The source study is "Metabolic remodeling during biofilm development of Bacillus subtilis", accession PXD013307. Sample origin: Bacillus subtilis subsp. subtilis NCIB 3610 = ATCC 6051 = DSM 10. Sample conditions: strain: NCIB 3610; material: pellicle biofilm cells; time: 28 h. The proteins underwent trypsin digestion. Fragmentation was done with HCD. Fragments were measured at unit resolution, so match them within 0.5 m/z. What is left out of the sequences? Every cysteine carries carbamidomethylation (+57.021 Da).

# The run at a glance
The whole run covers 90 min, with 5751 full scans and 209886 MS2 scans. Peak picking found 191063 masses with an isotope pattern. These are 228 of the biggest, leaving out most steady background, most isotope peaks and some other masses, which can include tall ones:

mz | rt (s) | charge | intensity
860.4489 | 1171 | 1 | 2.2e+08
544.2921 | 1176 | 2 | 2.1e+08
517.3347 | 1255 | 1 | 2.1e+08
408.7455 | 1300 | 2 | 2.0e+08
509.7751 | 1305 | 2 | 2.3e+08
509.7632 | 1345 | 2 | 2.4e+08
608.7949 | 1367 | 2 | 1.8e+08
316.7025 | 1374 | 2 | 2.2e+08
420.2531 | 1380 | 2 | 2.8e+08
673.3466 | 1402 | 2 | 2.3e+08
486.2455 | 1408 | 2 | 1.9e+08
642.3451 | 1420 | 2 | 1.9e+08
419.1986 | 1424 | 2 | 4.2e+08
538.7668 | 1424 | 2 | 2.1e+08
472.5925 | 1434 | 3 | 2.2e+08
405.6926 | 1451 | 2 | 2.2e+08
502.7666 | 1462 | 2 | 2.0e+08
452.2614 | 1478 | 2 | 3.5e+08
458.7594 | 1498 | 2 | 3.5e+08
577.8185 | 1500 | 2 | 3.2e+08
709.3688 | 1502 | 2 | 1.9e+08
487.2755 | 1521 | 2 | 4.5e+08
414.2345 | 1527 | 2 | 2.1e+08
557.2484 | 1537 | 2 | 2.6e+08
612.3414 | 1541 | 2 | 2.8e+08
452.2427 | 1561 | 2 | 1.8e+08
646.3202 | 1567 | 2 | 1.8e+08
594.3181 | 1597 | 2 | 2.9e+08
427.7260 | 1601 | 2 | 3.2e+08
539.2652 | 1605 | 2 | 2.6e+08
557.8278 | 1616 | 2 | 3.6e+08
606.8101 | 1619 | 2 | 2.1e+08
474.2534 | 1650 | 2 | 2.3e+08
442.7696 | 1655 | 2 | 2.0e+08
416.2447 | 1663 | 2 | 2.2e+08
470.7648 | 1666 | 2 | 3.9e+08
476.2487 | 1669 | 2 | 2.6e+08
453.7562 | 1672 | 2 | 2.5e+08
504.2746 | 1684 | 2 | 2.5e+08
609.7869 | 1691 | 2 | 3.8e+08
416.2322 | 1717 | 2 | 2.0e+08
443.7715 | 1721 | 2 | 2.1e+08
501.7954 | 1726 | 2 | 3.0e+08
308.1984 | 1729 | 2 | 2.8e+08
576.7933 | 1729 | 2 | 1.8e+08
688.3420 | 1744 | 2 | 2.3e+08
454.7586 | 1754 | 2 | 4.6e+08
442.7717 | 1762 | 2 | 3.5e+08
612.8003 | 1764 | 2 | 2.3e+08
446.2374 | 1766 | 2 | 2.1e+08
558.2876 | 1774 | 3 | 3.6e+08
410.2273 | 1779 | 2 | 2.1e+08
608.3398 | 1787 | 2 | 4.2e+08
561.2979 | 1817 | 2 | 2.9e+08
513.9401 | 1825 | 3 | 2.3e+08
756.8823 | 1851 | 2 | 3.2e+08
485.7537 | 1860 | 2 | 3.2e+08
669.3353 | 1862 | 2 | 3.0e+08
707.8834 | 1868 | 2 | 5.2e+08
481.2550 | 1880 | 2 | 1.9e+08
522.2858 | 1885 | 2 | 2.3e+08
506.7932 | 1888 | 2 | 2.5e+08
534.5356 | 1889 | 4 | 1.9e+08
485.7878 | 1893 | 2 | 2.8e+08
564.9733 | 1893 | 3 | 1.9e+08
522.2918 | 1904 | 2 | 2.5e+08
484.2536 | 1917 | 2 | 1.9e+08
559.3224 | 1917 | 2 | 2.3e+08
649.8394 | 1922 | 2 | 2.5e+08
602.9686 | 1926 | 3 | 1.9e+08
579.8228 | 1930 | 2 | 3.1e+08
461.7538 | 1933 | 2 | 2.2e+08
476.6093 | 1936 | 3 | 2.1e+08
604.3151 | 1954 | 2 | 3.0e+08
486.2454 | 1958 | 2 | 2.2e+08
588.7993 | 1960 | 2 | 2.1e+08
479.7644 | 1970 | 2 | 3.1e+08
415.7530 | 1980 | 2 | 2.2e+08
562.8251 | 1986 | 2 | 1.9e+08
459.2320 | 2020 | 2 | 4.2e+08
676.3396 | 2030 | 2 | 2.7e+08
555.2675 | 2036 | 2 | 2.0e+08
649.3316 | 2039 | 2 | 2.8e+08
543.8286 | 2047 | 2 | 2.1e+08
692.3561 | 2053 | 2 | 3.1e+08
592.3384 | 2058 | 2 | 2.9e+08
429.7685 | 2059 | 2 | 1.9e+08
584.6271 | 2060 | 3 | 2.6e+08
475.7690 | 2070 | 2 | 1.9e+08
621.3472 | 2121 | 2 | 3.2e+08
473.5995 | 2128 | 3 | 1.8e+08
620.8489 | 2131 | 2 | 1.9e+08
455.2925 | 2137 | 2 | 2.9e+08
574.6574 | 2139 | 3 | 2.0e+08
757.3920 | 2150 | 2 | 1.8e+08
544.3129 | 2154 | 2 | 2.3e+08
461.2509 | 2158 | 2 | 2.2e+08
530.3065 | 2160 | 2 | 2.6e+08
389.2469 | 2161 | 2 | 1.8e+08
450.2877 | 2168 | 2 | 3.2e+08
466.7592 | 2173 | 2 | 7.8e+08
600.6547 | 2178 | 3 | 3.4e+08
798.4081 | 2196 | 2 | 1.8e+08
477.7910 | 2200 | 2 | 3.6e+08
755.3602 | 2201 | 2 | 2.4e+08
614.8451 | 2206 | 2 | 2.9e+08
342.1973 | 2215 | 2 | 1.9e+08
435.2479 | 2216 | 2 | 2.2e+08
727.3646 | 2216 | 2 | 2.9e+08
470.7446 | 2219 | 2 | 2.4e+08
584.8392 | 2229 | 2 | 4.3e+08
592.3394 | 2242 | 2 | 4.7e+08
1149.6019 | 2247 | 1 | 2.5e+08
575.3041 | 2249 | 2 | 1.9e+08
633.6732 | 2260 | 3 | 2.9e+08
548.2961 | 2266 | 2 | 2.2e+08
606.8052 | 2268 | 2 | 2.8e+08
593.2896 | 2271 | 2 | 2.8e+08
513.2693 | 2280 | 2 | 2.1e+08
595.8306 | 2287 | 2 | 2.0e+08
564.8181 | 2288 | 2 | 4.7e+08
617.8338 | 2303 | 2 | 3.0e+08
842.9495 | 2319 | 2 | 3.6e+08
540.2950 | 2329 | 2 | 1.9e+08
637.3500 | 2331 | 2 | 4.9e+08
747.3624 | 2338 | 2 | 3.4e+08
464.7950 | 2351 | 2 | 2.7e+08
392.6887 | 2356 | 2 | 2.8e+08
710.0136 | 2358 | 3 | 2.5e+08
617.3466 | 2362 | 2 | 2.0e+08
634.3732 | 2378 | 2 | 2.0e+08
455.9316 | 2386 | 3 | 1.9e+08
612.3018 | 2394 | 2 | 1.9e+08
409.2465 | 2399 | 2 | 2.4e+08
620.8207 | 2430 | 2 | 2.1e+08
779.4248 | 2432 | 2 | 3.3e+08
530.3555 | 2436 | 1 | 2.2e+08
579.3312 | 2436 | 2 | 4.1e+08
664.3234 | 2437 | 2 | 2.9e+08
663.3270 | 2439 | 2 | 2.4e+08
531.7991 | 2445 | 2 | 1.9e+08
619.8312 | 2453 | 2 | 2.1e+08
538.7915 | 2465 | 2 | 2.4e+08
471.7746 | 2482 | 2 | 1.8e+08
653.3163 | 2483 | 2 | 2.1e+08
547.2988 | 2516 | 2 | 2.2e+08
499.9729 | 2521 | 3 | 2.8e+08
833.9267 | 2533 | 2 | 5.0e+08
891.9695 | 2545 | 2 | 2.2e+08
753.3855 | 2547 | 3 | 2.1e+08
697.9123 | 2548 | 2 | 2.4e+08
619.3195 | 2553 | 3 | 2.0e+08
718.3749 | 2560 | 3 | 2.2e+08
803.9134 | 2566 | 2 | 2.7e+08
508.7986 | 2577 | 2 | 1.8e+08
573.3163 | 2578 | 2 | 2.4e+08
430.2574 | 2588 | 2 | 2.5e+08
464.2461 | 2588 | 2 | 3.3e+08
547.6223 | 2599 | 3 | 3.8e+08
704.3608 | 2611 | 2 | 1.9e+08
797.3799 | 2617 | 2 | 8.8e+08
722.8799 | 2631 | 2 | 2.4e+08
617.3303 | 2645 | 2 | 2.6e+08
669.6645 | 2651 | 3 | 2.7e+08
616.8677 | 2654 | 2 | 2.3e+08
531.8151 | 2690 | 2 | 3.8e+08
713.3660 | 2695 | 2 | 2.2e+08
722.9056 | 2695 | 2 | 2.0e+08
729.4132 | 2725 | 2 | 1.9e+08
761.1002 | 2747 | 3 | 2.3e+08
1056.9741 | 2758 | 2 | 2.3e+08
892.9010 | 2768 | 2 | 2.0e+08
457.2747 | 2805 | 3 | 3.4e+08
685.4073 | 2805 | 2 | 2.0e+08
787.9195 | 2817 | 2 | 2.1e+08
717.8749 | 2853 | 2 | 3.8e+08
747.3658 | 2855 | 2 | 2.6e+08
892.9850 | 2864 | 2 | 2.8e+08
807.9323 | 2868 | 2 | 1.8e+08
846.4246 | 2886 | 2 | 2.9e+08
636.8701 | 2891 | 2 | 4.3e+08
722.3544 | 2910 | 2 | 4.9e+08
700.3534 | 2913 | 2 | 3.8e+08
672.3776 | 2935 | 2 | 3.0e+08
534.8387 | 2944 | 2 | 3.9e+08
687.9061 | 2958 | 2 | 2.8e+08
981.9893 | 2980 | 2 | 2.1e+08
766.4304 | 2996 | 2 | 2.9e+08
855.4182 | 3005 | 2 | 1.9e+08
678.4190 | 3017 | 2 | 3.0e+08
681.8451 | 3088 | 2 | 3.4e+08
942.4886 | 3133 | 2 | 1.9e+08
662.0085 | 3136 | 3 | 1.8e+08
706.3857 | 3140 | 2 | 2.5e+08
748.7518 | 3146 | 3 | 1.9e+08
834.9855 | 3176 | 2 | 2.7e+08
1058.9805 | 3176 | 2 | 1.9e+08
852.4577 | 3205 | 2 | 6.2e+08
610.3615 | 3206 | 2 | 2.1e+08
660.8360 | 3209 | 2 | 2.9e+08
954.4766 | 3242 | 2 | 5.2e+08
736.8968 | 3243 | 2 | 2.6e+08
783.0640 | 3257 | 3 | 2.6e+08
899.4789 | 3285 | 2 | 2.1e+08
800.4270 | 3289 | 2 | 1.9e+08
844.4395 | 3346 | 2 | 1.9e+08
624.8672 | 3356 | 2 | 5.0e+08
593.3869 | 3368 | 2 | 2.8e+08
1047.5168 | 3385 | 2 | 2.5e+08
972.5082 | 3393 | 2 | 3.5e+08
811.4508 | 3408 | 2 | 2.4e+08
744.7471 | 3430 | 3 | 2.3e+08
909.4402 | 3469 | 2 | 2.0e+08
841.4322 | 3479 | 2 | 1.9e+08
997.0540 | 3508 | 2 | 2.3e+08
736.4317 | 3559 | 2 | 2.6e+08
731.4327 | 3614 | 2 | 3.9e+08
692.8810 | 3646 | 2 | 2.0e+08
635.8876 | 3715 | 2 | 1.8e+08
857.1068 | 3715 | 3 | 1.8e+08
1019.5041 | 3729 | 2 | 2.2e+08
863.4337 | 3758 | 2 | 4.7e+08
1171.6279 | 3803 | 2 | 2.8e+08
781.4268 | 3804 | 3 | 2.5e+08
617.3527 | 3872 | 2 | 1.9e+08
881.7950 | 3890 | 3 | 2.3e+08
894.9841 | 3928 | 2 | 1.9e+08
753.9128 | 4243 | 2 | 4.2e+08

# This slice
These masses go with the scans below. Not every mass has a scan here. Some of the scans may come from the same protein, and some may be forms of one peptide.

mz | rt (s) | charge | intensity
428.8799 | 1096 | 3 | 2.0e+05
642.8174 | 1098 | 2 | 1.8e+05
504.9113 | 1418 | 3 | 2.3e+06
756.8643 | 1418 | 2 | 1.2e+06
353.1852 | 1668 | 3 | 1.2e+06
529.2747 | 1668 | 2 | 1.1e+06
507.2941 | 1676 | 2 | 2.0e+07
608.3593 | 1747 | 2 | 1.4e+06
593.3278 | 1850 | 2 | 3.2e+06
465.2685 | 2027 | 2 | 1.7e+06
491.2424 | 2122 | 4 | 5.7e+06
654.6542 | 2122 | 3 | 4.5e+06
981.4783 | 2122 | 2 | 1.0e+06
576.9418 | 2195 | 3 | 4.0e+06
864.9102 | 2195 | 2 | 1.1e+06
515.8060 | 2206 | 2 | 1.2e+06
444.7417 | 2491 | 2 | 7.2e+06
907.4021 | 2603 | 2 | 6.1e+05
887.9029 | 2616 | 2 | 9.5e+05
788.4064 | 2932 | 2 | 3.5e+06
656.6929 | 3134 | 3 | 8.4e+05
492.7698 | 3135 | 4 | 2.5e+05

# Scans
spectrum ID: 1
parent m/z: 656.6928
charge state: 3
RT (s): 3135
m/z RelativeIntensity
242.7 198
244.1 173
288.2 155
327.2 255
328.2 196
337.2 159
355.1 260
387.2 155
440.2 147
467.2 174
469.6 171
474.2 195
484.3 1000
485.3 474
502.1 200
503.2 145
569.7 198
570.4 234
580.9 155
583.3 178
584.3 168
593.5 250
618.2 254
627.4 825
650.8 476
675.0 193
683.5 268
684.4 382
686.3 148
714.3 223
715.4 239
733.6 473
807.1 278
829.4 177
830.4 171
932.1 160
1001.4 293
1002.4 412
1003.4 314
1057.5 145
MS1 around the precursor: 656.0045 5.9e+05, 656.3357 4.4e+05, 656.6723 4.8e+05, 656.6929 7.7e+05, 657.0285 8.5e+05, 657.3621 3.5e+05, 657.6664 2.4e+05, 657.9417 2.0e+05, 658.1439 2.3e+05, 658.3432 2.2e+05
Peak assignments:
y6: 686.3
y9: 1057.5
y10++: 593.5
b2: 244.1
y4-H2O: 474.2
b4-H2O: 440.2
prec-H2O+++: 650.8
Proposed sequence: ENVDLVIKEELGHVFAR
Confidence: 0.90
Lower-ranked matches: none close
Protein: Galactose-1-phosphate uridylyltransferase (galT, P39575)

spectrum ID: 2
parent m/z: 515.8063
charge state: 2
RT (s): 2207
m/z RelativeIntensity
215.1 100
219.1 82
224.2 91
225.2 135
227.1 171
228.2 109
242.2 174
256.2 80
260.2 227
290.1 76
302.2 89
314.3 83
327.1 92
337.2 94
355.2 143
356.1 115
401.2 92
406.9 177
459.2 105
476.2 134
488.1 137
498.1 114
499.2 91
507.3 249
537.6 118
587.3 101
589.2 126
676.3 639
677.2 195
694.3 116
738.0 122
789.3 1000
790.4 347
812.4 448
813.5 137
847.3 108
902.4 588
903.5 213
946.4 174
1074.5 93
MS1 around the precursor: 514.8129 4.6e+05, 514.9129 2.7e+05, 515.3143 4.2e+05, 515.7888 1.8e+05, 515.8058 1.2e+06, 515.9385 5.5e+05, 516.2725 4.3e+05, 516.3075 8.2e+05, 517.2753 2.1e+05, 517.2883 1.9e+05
Peak assignments:
y2: 290.1
y3: 476.2
y4: 589.2
y5: 676.3
y6: 789.3
y7: 902.4
b2: 242.2
b3: 355.2
y3-NH3: 459.2
b2-H2O: 224.2
b2-NH3: 225.2
b3-H2O: 337.2
a3: 327.1
y5 M+1: 677.2
y6 M+1: 790.4
y7 M+1: 903.5
Proposed sequence: KLISIWDR
Confidence: 0.99
Lower-ranked matches: none close
Protein: Galactose-1-phosphate uridylyltransferase (galT, P39575)

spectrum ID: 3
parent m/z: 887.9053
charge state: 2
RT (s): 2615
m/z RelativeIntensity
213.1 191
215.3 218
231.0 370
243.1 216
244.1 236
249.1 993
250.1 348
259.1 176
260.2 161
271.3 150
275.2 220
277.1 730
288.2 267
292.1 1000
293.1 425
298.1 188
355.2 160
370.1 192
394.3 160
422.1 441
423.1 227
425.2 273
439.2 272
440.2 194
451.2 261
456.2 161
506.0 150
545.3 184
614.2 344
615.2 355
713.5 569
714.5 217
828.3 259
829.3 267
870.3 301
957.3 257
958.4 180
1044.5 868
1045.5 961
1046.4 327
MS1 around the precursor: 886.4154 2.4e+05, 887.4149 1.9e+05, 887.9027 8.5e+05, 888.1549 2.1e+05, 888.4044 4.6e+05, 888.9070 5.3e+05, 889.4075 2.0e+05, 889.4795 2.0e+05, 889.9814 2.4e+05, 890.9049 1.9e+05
Peak assignments:
y2: 288.2
y3: 451.2
y4: 614.2
y5: 713.5
y6: 828.3
y7: 957.3
y8: 1044.5
b2: 277.1
b2-H2O: 259.1
b3-H2O: 422.1
a2: 249.1
y5 M+1: 714.5
y7 M+1: 958.4
Proposed sequence: EFYQYSEDVYYIR
Confidence: 0.99
Lower-ranked matches: none close
Protein: Galactose-1-phosphate uridylyltransferase (galT, P39575)

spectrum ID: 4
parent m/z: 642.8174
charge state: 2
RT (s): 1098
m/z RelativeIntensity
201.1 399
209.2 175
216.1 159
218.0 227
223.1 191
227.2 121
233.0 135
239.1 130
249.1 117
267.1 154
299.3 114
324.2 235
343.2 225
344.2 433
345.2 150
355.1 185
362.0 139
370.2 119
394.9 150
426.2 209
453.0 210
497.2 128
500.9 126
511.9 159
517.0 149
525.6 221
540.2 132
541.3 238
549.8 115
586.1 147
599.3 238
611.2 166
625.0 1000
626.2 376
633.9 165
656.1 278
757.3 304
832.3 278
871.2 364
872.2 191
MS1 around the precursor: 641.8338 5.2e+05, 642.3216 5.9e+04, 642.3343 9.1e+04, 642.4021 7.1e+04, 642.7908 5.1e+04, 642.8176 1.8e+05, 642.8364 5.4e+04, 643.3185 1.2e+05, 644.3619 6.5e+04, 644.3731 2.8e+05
Peak assignments:
y3: 362.0
y7: 832.3
y9++: 549.8
b3: 324.2
b4: 453.0
y3-H2O: 344.2
prec-H2O++: 633.9
Proposed sequence: GEHEPMEISKK
Confidence: 0.90
Lower-ranked matches: none close
Protein: Galactose-1-phosphate uridylyltransferase (galT, P39575)

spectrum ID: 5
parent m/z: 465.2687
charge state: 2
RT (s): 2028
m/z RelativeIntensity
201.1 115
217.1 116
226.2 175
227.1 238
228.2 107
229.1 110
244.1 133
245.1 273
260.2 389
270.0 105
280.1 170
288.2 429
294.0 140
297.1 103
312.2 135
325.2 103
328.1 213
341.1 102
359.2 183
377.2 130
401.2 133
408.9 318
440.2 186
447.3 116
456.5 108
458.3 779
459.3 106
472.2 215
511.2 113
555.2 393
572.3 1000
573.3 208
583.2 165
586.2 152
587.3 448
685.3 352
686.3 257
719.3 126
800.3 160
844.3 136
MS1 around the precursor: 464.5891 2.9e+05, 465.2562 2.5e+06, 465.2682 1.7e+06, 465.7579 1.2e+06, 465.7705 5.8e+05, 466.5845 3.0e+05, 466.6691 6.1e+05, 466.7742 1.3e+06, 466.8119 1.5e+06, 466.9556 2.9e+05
Peak assignments:
y2: 260.2
y3: 359.2
y4: 472.2
y5: 587.3
y7: 800.3
b2: 244.1
b4: 458.3
y3-H2O: 341.1
b2-H2O: 226.2
b2-NH3: 227.1
b3-H2O: 325.2
b4-H2O: 440.2
prec-H2O++: 456.5
b4 M+1: 459.3
Proposed sequence: ENVDLVIK
Confidence: 0.99
Lower-ranked matches: none close
Protein: Galactose-1-phosphate uridylyltransferase (galT, P39575)

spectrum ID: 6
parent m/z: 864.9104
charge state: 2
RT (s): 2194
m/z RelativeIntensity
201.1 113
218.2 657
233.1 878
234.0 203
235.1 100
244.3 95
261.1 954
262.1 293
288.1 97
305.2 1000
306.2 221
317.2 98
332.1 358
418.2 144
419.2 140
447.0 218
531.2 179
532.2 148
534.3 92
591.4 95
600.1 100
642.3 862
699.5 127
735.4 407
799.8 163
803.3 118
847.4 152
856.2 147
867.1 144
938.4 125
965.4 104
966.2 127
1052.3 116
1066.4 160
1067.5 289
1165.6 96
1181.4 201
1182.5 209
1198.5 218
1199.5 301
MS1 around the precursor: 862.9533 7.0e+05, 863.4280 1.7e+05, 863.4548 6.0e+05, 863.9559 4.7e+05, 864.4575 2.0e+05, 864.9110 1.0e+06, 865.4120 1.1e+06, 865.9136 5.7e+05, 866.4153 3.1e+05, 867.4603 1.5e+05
Peak assignments:
y2: 218.2
y3: 305.2
y4: 418.2
y5: 531.2
y8: 965.4
y10++: 591.4
y11++: 642.3
y12++: 699.5
b2: 261.1
b3: 332.1
b4: 447.0
b10: 1198.5
y2-NH3: 201.1
y3-NH3: 288.1
a2: 233.1
y9 or b9-NH3: 1066.4
y10 or b10-NH3: 1181.4
Proposed sequence: MEADTDTYRDLLSAK
Confidence: 0.99
Lower-ranked matches: none close
Protein: Galactose-1-phosphate uridylyltransferase (galT, P39575)

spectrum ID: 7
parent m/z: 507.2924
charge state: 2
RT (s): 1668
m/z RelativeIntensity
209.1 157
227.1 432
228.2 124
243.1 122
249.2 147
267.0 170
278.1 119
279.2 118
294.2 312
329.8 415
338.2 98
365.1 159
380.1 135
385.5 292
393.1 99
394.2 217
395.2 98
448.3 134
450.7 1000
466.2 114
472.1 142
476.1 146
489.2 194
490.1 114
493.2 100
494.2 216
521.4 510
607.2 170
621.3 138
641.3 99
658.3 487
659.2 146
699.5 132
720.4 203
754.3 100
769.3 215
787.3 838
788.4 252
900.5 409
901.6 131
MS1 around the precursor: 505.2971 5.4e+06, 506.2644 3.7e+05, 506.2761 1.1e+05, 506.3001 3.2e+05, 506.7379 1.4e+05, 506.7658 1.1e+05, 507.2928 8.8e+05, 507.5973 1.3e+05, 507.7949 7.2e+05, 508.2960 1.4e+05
Peak assignments:
y2: 294.2
y3: 393.1
y5: 521.4
y6: 658.3
y6++: 329.8
y7: 787.3
y7++: 394.2
y8: 900.5
y8++: 450.7
b2: 227.1
b4: 493.2
b6: 621.3
b7: 720.4
b2-H2O: 209.1
b3-H2O: 338.2
y6 M+1: 659.2
y7 M+1: 788.4
y8 M+1: 901.6
Proposed sequence: ILEHAGVFK
Confidence: 0.99
Lower-ranked matches: none close
Protein: Galactose-1-phosphate uridylyltransferase (galT, P39575)

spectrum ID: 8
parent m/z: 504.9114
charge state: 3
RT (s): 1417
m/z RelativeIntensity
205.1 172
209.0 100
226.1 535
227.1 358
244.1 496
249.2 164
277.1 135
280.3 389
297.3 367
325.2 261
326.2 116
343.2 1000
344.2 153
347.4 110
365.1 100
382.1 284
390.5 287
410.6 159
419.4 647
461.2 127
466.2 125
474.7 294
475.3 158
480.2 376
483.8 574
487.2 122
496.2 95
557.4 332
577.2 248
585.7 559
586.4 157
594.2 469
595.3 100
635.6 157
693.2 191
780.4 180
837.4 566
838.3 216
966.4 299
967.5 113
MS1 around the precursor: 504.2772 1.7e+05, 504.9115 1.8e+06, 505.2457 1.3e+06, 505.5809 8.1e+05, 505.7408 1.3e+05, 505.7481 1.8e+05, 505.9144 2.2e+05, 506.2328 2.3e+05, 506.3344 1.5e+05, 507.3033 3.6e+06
Peak assignments:
y3: 343.2
y4: 480.2
y5: 594.2
y6: 693.2
y6++: 347.4
y7: 780.4
y8: 837.4
y8++: 419.4
y9: 966.4
y9++: 483.8
y10++: 557.4
y12++: 635.6
b2: 244.1
y9-H2O++: 474.7
y3-H2O or b3-H2O: 325.2
y11++ or b11++: 585.7
y5 M+1: 595.3
y8 M+1: 838.3
y9 M+1: 967.5
Proposed sequence: ENVGFEGSVNHPAR
Confidence: 0.99
Lower-ranked matches: none close
Protein: Galactose-1-phosphate uridylyltransferase (galT, P39575)

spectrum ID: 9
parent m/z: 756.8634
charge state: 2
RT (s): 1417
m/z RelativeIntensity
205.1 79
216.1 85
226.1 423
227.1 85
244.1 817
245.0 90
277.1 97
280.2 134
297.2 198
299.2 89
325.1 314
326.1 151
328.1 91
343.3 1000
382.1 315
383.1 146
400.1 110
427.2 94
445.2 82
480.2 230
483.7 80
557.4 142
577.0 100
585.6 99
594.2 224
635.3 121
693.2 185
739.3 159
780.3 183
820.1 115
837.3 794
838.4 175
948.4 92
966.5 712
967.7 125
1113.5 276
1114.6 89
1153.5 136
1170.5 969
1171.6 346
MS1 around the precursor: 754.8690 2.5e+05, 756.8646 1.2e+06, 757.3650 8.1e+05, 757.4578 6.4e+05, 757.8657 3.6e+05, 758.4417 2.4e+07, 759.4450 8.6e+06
Same neutral mass as scan 8, in a different charge state and at about the same time. Shared peaks include that scan's y5, y6, y7, y8, y9, y9++, y10++ and y12++.
Peak assignments:
y4: 480.2
y5: 594.2
y6: 693.2
y7: 780.3
y8: 837.3
y9: 966.5
y9++: 483.7
y10: 1113.5
y10++: 557.4
y11: 1170.5
y12++: 635.3
b2: 244.1
b4: 400.1
b8: 820.1
y9-H2O: 948.4
b2-H2O: 226.1
b4-H2O: 382.1
a2: 216.1
b3-H2O or y3-H2O: 325.1
y3 or b3: 343.3
b11-NH3 or y11-NH3: 1153.5
y8 M+1: 838.4
y10 M+1: 1114.6
y11 M+1: 1171.6
Proposed sequence: ENVGFEGSVNHPAR
Confidence: 0.99
Lower-ranked matches: none close
Protein: Galactose-1-phosphate uridylyltransferase (galT, P39575)

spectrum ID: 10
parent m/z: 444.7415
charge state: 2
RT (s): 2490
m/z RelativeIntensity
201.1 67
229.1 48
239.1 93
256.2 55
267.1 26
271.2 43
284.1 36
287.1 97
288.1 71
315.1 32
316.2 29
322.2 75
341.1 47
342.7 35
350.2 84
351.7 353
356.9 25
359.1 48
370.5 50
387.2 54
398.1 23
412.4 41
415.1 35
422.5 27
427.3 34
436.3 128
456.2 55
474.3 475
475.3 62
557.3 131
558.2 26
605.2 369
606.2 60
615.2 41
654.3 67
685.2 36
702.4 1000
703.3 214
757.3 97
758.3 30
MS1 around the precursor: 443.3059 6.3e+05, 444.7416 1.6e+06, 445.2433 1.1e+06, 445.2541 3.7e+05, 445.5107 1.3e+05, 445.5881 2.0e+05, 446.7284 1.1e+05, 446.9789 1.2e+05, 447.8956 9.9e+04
Peak assignments:
y2: 288.1
y4: 474.3
y5: 605.2
y6: 702.4
y6++: 351.7
b2: 284.1
b3: 415.1
y2-NH3: 271.2
y4-H2O: 456.2
y6-NH3: 685.2
a2: 256.2
y4 M+1: 475.3
y5 M+1: 606.2
y6 M+1: 703.3
Proposed sequence: WPMSVLR
Confidence: 0.90
Lower-ranked matches: none close
Protein: Galactose-1-phosphate uridylyltransferase (galT, P39575)

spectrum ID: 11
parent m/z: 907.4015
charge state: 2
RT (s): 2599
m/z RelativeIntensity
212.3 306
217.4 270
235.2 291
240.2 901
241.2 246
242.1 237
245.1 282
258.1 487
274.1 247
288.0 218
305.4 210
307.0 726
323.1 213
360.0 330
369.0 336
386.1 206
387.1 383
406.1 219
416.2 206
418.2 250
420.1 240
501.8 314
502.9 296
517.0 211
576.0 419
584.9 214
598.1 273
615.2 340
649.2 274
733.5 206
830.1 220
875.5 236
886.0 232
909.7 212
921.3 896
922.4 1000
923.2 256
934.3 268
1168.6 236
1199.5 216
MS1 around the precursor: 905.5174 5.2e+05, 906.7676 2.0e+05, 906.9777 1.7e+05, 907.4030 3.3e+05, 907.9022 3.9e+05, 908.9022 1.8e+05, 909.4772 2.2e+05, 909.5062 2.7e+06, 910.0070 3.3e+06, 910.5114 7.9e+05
Peak assignments:
y2: 307.0
y3: 420.1
y7: 921.3
b2: 258.1
b3: 387.1
b2-H2O: 240.2
b3-H2O: 369.0
b5-H2O: 598.1
Proposed sequence: EQEQTNYPMCLLCK
Confidence: 0.90
Lower-ranked matches: none close
Protein: Galactose-1-phosphate uridylyltransferase (galT, P39575)

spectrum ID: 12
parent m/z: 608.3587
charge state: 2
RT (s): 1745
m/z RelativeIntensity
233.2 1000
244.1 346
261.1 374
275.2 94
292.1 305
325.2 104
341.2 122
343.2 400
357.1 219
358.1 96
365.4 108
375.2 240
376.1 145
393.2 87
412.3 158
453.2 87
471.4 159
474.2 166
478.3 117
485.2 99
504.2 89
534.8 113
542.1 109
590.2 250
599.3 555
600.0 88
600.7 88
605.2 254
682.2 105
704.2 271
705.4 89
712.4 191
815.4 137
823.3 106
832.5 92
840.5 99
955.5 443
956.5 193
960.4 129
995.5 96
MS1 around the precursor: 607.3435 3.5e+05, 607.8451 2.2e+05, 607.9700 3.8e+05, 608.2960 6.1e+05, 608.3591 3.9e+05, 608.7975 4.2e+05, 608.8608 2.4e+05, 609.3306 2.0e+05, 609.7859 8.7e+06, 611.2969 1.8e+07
Peak assignments:
y3: 343.2
y7: 712.4
y8: 840.5
y9: 955.5
y9++: 478.3
y10++: 534.8
b2: 261.1
b3: 376.1
b4: 504.2
y3-H2O: 325.2
y4-H2O: 453.2
a2: 233.2
y9 M+1: 956.5
Proposed sequence: FIDQLGAKPVK
Confidence: 0.99
Lower-ranked matches: none close
Protein: Galactose-1-phosphate uridylyltransferase (galT, P39575)

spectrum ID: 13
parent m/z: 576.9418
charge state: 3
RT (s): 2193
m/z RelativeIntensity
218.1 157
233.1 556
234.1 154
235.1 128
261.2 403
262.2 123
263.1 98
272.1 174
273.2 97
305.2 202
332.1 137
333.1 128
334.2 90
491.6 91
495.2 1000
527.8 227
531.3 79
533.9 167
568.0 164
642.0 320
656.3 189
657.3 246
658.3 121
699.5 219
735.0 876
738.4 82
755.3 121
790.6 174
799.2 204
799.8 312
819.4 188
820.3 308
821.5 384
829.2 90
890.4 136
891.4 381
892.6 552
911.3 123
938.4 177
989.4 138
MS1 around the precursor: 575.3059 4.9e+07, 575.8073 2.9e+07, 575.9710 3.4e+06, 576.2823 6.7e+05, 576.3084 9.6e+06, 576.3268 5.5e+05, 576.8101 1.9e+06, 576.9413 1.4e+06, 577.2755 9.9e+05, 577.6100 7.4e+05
Same neutral mass as scan 6, at another charge and at about the same time. Shared peaks include scan 6's b2, b3, y2, y3, y5, y11++ and y12++.
Peak assignments:
y2: 218.1
y3: 305.2
y5: 531.3
y11++: 642.0
y12++: 699.5
y13++: 735.0
y14++: 799.8
b2: 261.2
b3: 332.1
b11++: 656.3
a2: 233.1
Proposed sequence: MEADTDTYRDLLSAK
Confidence: 0.99
Lower-ranked matches: none close
Protein: Galactose-1-phosphate uridylyltransferase (galT, P39575)

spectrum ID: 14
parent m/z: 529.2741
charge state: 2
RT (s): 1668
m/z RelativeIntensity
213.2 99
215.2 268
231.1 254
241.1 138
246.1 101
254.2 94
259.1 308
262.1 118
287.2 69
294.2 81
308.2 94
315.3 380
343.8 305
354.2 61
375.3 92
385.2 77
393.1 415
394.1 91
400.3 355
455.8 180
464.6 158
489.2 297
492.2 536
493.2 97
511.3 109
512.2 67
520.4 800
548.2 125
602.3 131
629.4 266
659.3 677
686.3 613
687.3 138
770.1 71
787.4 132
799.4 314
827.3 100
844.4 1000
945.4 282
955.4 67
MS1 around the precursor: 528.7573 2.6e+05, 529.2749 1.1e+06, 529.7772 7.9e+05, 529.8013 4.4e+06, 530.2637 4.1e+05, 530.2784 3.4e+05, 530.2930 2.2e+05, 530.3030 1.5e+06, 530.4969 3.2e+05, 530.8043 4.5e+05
Peak assignments:
y2: 246.1
y3: 393.1
y4: 492.2
y5: 629.4
y5++: 315.3
y6: 686.3
y6++: 343.8
y7: 799.4
y7++: 400.3
y8++: 464.6
b2: 259.1
y8-H2O++: 455.8
b2-H2O: 241.1
b3-H2O: 354.2
b5-H2O: 548.2
a2: 231.1
prec-H2O++: 520.4
y3 M+1: 394.1
y4 M+1: 493.2
y6 M+1: 687.3
Proposed sequence: EELGHVFAR
Confidence: 0.99
Lower-ranked matches: none close
Protein: Galactose-1-phosphate uridylyltransferase (galT, P39575)

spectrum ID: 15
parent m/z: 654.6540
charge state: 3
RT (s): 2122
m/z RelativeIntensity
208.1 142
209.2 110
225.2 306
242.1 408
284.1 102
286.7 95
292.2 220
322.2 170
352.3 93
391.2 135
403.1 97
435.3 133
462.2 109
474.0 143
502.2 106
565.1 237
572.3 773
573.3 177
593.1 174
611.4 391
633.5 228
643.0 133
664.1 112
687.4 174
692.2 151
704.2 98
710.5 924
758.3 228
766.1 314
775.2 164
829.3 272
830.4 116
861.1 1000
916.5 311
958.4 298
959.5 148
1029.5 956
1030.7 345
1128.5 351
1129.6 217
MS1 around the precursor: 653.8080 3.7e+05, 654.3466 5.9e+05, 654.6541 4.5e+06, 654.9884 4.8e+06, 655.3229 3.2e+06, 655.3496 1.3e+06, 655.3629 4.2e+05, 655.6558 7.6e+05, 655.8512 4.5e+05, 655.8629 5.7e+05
Peak assignments:
y2: 322.2
y3: 435.3
y4: 572.3
y4++: 286.7
y6: 758.3
y7: 829.3
y8: 958.4
y9: 1029.5
y10: 1128.5
y10++: 565.1
y11++: 633.5
y13++: 710.5
y13+++: 474.0
y14++: 775.2
y16++: 861.1
b2: 242.1
y5 or b14-NH3++: 687.4
y4 M+1: 573.3
y7 M+1: 830.4
y8 M+1: 959.5
y9 M+1: 1030.7
y10 M+1: 1129.6
Proposed sequence: LQGDEPGHVAEAADHIFR
Confidence: 0.99
Lower-ranked matches: none close
Protein: Galactose-1-phosphate uridylyltransferase (galT, P39575)

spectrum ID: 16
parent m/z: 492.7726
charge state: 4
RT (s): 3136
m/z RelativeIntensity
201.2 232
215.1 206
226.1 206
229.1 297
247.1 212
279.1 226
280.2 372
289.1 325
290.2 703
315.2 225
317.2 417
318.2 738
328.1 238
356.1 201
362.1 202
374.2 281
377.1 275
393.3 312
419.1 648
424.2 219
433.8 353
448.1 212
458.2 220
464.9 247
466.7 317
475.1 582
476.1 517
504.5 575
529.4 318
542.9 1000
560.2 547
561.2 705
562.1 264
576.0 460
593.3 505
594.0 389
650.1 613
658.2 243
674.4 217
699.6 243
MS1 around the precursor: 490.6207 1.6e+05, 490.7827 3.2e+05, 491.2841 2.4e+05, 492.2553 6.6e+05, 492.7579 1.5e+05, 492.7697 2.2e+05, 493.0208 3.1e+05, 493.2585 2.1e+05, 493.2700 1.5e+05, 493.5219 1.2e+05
Peak assignments:
y3: 393.3
y8++: 464.9
y9++: 529.4
y10++: 593.3
y11++: 650.1
y11+++: 433.8
y12++: 699.6
y13+++: 504.5
y14+++: 542.9
b4: 458.2
y2-NH3: 229.1
b2-H2O: 226.1
a3 or y5++: 315.2
Proposed sequence: ENVDLVIKEELGHVFAR
Confidence: 0.90
Lower-ranked matches: none close
Protein: Galactose-1-phosphate uridylyltransferase (galT, P39575)

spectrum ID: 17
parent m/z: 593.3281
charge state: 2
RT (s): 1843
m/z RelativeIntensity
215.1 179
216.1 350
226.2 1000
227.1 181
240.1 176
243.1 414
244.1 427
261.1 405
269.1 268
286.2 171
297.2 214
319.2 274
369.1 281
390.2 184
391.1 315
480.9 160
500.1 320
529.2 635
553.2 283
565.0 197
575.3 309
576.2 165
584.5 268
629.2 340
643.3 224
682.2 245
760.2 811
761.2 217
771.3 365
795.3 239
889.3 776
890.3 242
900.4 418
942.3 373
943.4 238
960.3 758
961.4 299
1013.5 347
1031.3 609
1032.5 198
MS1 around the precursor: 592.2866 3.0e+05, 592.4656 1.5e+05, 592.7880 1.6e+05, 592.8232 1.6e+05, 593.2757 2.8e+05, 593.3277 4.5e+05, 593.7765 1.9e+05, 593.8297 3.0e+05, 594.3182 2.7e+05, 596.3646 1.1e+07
Peak assignments:
y3: 319.2
y5: 529.2
y6: 643.3
y7: 771.3
y8: 900.4
y9: 1013.5
b3: 286.2
prec-H2O++: 584.5
Proposed sequence: TALEQNPLTAK
Confidence: 0.90
Lower-ranked matches: none close
Protein: Galactose-1-phosphate uridylyltransferase (galT, P39575)

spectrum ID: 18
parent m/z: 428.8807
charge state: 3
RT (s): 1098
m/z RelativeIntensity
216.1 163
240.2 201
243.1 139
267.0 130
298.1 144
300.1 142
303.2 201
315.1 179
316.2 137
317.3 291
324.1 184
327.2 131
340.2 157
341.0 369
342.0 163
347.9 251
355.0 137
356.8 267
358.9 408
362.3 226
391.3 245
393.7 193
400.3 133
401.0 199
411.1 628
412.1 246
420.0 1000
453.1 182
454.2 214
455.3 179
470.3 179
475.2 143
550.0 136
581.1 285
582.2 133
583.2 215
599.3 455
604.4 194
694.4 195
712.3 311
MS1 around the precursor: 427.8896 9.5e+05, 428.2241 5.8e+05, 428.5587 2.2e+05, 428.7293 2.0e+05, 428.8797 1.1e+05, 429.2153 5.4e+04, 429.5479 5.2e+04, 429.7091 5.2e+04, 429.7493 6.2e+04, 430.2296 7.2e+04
Same neutral mass as scan 4, in a different charge state and at about the same time. Shared peaks include that scan's b3, b4 and y3.
Peak assignments:
y3: 362.3
y4: 475.2
y5: 604.4
b3: 324.1
b4: 453.1
b6++: 341.0
y9++ or b5: 550.0
Proposed sequence: GEHEPMEISKK
Confidence: 0.99
Lower-ranked matches: none close
Protein: Galactose-1-phosphate uridylyltransferase (galT, P39575)

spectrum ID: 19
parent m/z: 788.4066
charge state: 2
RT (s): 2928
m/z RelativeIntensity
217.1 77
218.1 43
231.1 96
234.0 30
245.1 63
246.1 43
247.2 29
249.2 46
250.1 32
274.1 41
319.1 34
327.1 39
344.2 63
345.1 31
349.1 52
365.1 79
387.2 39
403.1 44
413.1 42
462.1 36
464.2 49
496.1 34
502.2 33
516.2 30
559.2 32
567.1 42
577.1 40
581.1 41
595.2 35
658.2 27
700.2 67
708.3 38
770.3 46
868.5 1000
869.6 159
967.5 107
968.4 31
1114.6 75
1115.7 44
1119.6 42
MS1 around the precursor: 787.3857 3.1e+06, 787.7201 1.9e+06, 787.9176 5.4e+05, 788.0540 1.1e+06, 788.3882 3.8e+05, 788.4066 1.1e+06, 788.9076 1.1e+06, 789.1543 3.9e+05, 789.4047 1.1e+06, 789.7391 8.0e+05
Peak assignments:
y3: 387.2
y4: 516.2
y6: 700.2
y8: 868.5
y9: 967.5
y10: 1114.6
b2: 245.1
b4: 462.1
b6: 708.3
a2: 217.1
a3: 274.1
a5: 581.1
y8 M+1: 869.6
y9 M+1: 968.4
y10 M+1: 1115.7
Proposed sequence: LMGCFVPAPSEVIR
Confidence: 0.99
Lower-ranked matches: none close
Protein: Galactose-1-phosphate uridylyltransferase (galT, P39575)

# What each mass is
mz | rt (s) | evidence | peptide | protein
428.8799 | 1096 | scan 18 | GEHEPMEISKK | galT
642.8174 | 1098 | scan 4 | GEHEPMEISKK | galT
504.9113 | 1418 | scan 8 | ENVGFEGSVNHPAR | galT
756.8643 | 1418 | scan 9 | ENVGFEGSVNHPAR | galT
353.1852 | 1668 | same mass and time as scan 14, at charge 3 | EELGHVFAR | galT
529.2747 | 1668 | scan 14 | EELGHVFAR | galT
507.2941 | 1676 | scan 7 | ILEHAGVFK | galT
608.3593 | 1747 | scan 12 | FIDQLGAKPVK | galT
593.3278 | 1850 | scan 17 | TALEQNPLTAK | galT
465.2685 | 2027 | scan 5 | ENVDLVIK | galT
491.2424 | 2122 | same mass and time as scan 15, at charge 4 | LQGDEPGHVAEAADHIFR | galT
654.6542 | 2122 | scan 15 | LQGDEPGHVAEAADHIFR | galT
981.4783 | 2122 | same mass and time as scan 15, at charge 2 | LQGDEPGHVAEAADHIFR | galT
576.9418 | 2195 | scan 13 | MEADTDTYRDLLSAK | galT
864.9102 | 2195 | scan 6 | MEADTDTYRDLLSAK | galT
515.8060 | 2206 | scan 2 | KLISIWDR | galT
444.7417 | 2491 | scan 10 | WPMSVLR | galT
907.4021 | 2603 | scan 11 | EQEQTNYPMCLLCK | galT
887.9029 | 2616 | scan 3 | EFYQYSEDVYYIR | galT
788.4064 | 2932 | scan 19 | LMGCFVPAPSEVIR | galT
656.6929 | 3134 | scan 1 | ENVDLVIKEELGHVFAR | galT
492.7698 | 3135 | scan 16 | ENVDLVIKEELGHVFAR | galT

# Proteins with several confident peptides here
- Scans 1, 2, 3, 4, 5, 6, 7, 8, 9, 10, 11, 12, 13, 14, 15, 16, 17, 18 and 19: 15 peptides of Galactose-1-phosphate uridylyltransferase (galT, P39575). These scans cover residues 18-25, 72-100, 117-129, 169-196, 230-240, 309-333, 435-445, 462-487 and 499-509 of its 513 residues.